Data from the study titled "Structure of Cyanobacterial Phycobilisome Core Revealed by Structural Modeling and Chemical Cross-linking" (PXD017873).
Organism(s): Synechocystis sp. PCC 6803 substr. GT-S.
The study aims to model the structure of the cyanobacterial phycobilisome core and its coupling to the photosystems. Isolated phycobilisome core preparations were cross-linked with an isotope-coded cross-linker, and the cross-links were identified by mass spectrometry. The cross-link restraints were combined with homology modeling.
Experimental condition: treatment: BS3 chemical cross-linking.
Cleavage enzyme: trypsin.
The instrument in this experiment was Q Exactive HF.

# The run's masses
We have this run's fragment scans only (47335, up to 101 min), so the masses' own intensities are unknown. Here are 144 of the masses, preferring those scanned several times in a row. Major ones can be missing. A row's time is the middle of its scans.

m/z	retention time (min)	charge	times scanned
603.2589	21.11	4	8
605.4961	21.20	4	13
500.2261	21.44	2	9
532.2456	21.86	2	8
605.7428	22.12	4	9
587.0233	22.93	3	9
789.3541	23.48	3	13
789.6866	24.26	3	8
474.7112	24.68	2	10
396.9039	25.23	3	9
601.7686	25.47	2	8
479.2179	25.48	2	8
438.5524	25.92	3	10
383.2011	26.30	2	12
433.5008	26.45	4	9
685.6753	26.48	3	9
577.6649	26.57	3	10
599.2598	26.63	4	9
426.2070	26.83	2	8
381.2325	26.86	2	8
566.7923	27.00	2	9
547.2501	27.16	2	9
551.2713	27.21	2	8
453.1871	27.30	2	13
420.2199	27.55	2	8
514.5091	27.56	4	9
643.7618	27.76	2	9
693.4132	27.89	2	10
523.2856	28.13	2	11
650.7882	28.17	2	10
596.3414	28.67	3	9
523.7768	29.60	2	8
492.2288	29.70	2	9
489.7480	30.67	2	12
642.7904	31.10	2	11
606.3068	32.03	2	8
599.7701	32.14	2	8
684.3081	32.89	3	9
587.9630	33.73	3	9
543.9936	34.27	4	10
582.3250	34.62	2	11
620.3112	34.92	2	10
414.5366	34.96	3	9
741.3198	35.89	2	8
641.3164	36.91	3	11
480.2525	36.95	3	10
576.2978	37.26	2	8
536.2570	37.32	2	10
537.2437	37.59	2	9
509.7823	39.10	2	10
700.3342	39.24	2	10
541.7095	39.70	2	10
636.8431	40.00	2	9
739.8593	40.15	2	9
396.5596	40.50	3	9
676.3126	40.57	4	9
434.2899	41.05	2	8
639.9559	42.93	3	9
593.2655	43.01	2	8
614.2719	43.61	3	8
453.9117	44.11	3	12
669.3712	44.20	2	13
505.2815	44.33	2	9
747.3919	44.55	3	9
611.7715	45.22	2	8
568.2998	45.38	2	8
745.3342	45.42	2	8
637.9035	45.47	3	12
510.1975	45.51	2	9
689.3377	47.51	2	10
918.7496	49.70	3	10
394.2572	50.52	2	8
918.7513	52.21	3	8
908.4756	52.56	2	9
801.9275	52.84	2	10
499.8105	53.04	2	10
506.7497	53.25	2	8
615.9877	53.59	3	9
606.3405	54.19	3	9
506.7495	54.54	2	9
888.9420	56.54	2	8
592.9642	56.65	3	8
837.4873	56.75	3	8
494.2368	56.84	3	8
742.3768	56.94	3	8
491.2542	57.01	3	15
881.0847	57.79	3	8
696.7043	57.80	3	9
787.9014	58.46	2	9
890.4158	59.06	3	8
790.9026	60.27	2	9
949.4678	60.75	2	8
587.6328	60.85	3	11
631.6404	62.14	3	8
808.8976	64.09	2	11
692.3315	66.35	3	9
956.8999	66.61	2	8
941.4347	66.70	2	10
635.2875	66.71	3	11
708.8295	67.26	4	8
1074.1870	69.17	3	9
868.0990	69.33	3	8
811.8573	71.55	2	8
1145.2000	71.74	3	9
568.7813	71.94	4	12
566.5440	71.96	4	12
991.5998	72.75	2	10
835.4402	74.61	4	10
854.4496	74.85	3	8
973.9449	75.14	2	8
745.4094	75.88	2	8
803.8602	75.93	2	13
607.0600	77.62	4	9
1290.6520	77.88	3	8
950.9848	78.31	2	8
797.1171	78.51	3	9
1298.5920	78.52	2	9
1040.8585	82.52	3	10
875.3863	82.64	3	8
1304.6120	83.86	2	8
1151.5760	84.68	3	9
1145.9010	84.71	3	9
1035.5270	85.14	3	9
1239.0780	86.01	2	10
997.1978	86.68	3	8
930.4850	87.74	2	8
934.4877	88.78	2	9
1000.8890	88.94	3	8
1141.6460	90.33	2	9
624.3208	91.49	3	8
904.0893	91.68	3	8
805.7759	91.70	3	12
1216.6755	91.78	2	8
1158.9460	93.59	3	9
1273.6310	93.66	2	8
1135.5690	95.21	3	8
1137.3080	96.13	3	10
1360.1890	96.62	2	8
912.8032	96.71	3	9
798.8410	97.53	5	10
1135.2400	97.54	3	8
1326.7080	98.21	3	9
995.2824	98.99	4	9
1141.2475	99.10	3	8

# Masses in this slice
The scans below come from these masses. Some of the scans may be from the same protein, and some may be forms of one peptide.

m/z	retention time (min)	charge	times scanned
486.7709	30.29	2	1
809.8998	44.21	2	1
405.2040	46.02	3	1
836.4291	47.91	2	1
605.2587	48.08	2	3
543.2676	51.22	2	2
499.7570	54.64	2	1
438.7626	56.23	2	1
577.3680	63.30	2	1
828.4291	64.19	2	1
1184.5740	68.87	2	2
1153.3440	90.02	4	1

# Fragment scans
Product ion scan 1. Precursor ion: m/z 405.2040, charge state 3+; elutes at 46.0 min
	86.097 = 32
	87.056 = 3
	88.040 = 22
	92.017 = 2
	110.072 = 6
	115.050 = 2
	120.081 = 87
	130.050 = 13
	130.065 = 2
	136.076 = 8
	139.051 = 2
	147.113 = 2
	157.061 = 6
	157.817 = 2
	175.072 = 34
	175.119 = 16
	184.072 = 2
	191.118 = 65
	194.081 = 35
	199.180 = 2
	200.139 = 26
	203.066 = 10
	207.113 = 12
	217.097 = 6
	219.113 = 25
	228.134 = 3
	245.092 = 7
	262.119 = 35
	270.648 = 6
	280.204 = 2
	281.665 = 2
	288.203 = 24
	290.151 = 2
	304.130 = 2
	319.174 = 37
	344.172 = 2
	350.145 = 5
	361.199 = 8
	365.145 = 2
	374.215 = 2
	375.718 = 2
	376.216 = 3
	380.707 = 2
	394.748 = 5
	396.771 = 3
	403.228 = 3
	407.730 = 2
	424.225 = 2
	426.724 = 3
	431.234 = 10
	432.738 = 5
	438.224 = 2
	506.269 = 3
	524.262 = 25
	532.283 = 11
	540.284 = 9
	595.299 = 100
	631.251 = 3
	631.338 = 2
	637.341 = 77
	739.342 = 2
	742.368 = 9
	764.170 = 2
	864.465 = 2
Hits: {"DSFNIPHDLR": 0.99}
Source protein: Slr1161 protein (slr1161, P74236)
Assignments: 86.097 L/I immonium | 87.056 N immonium | 88.040 a1 | 110.072 H immonium | 120.081 F immonium | 175.072 a2 | 175.119 y1 | 200.139 int NI-CO | 203.066 b2 | 228.134 int NI | 262.119 int FN | 270.648 y4(2+) | 288.203 y2 | 319.174 y5(2+) | 350.145 int PHD | 375.718 y6(2+) | 403.228 y3 | 424.225 y7-NH3(2+) | 432.738 y7(2+) | 506.269 y8(2+) | 540.284 y4 | 637.341 y5 | 864.465 y7

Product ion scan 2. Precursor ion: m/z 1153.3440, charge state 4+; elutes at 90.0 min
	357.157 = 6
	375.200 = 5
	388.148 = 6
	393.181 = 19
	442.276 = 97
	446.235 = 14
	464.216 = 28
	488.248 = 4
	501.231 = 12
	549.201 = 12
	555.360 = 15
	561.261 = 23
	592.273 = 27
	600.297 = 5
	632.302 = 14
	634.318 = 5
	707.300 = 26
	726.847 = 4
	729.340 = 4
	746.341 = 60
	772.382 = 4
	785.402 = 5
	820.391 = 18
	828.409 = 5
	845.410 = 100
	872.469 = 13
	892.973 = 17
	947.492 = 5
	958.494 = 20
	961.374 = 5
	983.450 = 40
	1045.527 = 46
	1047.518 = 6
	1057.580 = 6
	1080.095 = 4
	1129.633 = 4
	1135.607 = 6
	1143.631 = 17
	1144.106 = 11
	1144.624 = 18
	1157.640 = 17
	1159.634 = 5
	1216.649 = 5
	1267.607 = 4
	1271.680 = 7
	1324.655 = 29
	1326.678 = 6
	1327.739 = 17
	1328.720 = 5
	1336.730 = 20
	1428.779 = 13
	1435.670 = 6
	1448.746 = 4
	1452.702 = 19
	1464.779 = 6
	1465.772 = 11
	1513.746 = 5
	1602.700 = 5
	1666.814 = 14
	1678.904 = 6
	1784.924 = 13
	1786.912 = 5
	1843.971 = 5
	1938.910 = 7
Hits: no peptide assigned

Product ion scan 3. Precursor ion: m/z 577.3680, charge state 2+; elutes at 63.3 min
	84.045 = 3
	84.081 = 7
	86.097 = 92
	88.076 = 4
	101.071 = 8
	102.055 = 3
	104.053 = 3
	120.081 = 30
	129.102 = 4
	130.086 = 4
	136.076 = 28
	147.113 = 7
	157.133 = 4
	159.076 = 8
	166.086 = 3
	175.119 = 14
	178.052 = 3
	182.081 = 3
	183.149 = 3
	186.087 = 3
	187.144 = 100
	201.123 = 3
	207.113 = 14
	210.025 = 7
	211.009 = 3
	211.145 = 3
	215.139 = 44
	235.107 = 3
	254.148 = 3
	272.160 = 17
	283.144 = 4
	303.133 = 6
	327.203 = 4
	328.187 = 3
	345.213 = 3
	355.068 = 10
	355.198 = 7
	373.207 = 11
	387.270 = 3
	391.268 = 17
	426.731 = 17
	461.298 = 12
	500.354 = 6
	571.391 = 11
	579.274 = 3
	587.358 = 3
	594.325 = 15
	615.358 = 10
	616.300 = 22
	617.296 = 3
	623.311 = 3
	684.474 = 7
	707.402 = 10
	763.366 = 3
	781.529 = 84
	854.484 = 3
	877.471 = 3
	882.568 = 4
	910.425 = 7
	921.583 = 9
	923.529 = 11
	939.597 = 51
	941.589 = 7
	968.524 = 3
Hits: {"TLGTPIAILVR": 0.99}
Source protein: Chorismate synthase (aroC, P23353)
Assignments: 86.097 L/I immonium | 159.076 int GT | 175.119 y1 | 183.149 int PI-CO | 187.144 a2 | 211.145 int PI | 215.139 b2 | 254.148 b3-H2O | 272.160 b3 | 345.213 a4 | 355.198 b4-H2O | 373.207 b4 | 387.270 y3 | 391.268 y7(2+) | 461.298 y9-H2O(2+) | 500.354 y4 | 571.391 y5 | 684.474 y6 | 781.529 y7 | 882.568 y8 | 921.583 y9-H2O | 939.597 y9

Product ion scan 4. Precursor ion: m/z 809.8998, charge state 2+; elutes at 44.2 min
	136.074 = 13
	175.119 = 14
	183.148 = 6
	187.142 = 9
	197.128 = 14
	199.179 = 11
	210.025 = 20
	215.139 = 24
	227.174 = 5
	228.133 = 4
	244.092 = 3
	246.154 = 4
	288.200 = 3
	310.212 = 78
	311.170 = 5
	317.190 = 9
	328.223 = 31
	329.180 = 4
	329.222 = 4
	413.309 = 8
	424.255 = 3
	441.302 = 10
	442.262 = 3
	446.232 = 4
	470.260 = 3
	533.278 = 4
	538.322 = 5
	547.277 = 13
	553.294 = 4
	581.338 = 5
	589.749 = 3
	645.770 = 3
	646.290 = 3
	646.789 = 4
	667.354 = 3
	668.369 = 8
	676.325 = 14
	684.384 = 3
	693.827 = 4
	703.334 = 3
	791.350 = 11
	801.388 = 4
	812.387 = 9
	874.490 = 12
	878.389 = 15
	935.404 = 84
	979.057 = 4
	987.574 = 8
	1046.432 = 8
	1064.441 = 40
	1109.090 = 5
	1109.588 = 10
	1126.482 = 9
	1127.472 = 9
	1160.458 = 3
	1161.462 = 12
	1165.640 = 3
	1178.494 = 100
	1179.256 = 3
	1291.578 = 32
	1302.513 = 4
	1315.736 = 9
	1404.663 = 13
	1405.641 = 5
Hits: unidentified

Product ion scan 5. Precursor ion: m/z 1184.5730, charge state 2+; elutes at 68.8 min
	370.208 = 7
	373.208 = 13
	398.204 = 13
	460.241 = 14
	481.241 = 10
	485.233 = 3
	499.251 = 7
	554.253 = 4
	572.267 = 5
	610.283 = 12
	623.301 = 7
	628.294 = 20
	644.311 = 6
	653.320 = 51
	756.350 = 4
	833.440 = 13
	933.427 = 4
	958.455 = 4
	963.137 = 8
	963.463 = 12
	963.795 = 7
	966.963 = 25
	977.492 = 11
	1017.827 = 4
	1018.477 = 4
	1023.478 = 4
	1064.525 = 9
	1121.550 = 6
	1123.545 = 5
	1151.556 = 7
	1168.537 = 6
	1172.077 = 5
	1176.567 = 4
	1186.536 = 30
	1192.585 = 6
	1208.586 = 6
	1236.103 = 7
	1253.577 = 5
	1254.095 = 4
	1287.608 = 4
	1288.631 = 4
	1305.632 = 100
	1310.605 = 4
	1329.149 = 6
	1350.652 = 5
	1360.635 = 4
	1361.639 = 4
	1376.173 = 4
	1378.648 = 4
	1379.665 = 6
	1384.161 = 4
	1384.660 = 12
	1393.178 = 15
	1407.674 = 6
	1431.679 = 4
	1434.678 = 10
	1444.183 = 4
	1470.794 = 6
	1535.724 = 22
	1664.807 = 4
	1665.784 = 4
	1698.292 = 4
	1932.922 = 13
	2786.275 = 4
Hits: unidentified

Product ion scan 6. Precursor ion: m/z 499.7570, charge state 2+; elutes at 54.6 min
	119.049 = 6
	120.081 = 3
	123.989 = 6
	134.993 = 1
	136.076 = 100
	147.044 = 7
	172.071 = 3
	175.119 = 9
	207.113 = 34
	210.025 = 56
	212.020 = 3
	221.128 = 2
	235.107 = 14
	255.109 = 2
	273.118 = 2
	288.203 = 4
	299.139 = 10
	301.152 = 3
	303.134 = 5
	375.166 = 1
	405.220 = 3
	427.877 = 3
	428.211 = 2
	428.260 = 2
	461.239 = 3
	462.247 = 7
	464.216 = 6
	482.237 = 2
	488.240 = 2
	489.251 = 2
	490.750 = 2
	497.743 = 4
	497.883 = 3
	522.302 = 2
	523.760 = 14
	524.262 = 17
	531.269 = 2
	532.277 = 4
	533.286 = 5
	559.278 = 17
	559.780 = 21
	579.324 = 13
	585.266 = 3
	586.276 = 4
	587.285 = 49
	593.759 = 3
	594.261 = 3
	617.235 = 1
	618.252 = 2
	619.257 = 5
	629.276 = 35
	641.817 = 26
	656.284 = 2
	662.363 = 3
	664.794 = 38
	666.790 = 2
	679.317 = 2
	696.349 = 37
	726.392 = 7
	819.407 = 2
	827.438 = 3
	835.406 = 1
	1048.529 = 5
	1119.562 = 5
Hits: {"GNTFGSLFR": 0.90}
Source protein: Chorismate synthase (aroC, P23353)
Assignments: 120.081 F immonium | 172.071 b2 | 175.119 y1 | 255.109 b3-H2O | 273.118 b3 | 405.220 y7-H2O(2+) | 490.750 prec-H2O(2+) | 522.302 y4 | 579.324 y5 | 726.392 y6 | 827.438 y7

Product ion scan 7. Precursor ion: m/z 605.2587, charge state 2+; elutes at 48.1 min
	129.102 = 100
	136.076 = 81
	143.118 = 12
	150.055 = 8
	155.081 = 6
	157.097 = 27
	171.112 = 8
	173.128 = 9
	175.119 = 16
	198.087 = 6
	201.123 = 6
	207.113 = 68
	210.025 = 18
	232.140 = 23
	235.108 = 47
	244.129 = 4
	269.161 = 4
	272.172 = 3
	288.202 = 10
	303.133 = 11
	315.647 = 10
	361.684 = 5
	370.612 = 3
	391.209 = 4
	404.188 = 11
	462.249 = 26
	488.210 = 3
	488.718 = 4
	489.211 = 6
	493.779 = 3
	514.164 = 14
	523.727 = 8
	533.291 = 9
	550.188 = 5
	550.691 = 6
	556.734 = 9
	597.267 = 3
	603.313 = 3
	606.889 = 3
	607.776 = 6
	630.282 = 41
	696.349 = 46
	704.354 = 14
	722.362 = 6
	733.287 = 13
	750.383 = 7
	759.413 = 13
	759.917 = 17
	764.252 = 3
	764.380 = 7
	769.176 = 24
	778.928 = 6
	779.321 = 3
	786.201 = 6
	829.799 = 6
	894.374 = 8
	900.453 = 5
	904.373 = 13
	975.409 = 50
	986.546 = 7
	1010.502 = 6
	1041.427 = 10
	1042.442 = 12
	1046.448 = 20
Hits: none found

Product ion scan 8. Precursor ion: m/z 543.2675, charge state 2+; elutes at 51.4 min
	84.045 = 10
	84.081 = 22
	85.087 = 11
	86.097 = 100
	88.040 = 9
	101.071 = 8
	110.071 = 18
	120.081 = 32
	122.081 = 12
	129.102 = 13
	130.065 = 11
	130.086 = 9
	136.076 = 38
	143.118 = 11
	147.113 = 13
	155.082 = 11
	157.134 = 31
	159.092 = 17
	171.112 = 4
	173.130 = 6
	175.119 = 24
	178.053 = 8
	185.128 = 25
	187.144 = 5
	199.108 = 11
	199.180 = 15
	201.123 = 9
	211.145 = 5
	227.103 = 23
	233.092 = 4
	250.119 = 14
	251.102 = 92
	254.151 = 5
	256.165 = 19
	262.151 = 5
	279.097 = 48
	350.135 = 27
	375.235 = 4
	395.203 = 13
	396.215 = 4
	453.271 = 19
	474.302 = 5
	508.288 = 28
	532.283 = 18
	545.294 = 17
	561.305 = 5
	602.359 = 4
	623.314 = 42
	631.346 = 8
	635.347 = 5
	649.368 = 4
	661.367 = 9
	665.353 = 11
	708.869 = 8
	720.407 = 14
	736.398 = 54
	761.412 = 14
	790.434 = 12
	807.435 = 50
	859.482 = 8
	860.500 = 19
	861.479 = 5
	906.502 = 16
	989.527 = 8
Hits: {"DYALDIGYR": 0.99}
Source protein: Sll0185 protein (sll0185, Q55770)
Assignments: 86.097 L/I immonium | 88.040 a1 | 136.076 Y immonium | 143.118 int IG-CO | 157.134 int AL-CO | 171.112 int IG | 175.119 y1 | 185.128 int AL | 251.102 a2 | 279.097 b2 | 350.135 b3 | 395.203 y3 | 508.288 y4 | 623.314 y5 | 736.398 y6 | 807.435 y7

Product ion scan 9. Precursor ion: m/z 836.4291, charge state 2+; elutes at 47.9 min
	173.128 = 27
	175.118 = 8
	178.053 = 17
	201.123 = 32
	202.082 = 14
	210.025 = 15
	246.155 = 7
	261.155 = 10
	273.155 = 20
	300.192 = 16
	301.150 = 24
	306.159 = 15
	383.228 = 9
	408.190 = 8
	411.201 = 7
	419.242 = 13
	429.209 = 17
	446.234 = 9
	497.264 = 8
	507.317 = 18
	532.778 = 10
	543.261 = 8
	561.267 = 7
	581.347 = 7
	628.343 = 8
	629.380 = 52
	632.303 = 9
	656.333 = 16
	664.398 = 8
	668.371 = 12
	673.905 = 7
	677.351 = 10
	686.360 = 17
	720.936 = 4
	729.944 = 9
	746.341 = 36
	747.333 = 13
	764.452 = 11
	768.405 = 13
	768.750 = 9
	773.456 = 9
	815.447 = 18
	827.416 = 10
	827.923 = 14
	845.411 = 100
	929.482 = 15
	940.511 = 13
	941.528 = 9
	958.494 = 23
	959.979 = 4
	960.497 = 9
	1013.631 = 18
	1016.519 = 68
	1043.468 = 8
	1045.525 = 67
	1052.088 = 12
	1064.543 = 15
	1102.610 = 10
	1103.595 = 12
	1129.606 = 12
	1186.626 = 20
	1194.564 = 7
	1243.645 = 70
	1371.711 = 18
Hits: {"SGGVQGGISNGEPIIMR": 0.99}
Source protein: Chorismate synthase (aroC, P23353)
Assignments: 173.128 int IS-CO | 175.118 y1 | 201.123 int IS | 202.082 b3 | 273.155 a4 | 301.150 b4 | 306.159 y2 | 411.201 b5-H2O | 419.242 y3 | 429.209 b5 | 543.261 b7 | 628.343 a8 | 629.380 y5 | 656.333 b8 | 677.351 y13-H2O(2+) | 686.360 y13(2+) | 815.447 y7 | 827.416 prec-H2O(2+) | 827.923 prec-NH3(2+) | 929.482 y8 | 1016.519 y9 | 1043.468 b12 | 1129.606 y10 | 1186.626 y11 | 1243.645 y12 | 1371.711 y13

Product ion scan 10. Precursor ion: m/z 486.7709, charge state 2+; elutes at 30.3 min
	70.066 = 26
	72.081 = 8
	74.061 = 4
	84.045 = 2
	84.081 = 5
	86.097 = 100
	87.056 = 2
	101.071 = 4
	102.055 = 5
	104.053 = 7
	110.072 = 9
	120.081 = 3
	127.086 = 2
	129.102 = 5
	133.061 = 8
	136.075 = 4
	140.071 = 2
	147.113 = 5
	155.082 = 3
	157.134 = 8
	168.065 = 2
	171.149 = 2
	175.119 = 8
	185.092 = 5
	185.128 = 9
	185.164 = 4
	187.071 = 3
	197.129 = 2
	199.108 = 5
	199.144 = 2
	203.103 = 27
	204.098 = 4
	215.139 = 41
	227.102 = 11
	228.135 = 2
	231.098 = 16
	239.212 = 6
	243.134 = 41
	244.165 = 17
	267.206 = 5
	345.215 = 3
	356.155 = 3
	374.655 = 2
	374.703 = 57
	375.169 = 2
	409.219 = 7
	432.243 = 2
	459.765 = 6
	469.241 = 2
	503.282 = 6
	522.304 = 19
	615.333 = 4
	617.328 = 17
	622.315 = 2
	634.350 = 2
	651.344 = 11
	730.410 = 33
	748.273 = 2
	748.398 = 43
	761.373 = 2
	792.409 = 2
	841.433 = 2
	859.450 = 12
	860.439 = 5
Hits: {"LEINASTPK": 0.99}
Source protein: Polyphosphate kinase (ppk, Q55898)
Assignments: 70.066 P immonium | 74.061 T immonium | 84.045 E-H2O immonium | 84.081 K-NH3 immonium | 86.097 L/I immonium | 87.056 N immonium | 102.055 E immonium | 129.102 y1-H2O | 147.113 y1 | 199.108 int TP | 215.139 a2 | 228.135 int IN | 243.134 b2 | 244.165 y2 | 345.215 y3 | 432.243 y4 | 503.282 y5 | 617.328 y6 | 730.410 y7 | 841.433 y8-H2O | 859.450 y8

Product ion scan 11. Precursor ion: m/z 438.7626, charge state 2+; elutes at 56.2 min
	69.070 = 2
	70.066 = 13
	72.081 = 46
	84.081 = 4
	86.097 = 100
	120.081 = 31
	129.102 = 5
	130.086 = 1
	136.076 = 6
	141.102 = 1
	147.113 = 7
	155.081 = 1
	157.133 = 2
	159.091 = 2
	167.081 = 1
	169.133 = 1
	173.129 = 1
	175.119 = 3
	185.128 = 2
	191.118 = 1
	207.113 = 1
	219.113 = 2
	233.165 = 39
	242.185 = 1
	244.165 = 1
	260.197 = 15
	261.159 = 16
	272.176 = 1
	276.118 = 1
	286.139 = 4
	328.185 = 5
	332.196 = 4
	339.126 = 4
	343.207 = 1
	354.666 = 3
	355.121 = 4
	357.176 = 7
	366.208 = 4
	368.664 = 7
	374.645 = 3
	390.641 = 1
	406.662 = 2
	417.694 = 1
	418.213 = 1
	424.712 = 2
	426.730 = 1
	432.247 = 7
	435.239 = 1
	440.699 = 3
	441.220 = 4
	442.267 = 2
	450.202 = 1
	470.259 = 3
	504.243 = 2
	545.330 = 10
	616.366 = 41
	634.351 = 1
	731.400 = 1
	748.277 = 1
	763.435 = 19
Hits: {"IFALGDLK": 0.99}
Source protein: Slr0600 protein (slr0600, P74746)
Assignments: 84.081 K-NH3 immonium | 86.097 L/I immonium | 120.081 F immonium | 129.102 y1-H2O | 130.086 y1-NH3 | 147.113 y1 | 157.133 int AL-CO | 185.128 int AL | 191.118 int FA-CO | 219.113 int FA | 233.165 a2 | 242.185 y2-H2O | 260.197 y2 | 261.159 b2 | 286.139 int LGD | 332.196 b3 | 357.176 int ALGD | 432.247 y4 | 545.330 y5 | 616.366 y6 | 763.435 y7

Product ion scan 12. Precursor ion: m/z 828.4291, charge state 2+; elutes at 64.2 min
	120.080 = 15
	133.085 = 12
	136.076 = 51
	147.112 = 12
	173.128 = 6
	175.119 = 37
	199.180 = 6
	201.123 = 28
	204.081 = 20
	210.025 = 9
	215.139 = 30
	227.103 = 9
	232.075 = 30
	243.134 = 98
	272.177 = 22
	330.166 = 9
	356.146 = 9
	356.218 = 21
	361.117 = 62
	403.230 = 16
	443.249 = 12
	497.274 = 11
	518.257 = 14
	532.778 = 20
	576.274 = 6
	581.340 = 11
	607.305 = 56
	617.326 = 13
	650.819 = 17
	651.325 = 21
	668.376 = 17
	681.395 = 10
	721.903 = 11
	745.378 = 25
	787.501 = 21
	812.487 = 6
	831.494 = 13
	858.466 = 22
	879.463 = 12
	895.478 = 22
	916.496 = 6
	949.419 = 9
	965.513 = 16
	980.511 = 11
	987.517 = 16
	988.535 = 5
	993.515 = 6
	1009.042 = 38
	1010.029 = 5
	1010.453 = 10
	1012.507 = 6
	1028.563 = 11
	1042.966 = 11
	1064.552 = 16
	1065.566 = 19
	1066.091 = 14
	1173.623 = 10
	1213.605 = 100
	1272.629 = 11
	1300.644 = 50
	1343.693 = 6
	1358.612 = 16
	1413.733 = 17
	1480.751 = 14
Hits: {"LEISPEEIQVDLDR": 0.99}
Source protein: Chorismate synthase (aroC, P23353)
Assignments: 173.128 int IS-CO | 175.119 y1 | 201.123 int IS | 215.139 a2 | 227.103 int PE | 243.134 b2 | 330.166 int EIS | 356.146 int PEE | 356.218 b3 | 403.230 y3 | 443.249 b4 | 518.257 y4 | 607.305 y10(2+) | 617.326 y5 | 650.819 y11(2+) | 651.325 y11(2+)+i | 745.378 y6 | 858.466 y7 | 987.517 y8 | 1213.605 y10 | 1300.644 y11 | 1413.733 y12

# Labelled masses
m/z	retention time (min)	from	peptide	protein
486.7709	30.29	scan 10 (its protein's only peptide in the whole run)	LEINASTPK	ppk (rests on one peptide)
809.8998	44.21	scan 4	no label	-
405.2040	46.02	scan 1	DSFNIPHDLR	Slr1161 protein (P74236)
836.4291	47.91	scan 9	SGGVQGGISNGEPIIMR	aroC
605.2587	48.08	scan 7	no label	-
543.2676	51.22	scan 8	DYALDIGYR	Sll0185 protein (Q55770)
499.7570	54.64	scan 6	GNTFGSLFR	aroC
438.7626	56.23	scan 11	IFALGDLK	Slr0600 protein (P74746)
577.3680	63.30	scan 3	TLGTPIAILVR	aroC
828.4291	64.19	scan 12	LEISPEEIQVDLDR	aroC
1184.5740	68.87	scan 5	no label	-
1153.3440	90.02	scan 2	no label	-

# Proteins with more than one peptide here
- Scans 3, 6, 9 and 12: 4 peptides of Chorismate synthase (aroC, P23353). These scans cover residues 2-10, 33-46, 75-85 and 281-297 of its 362 residues.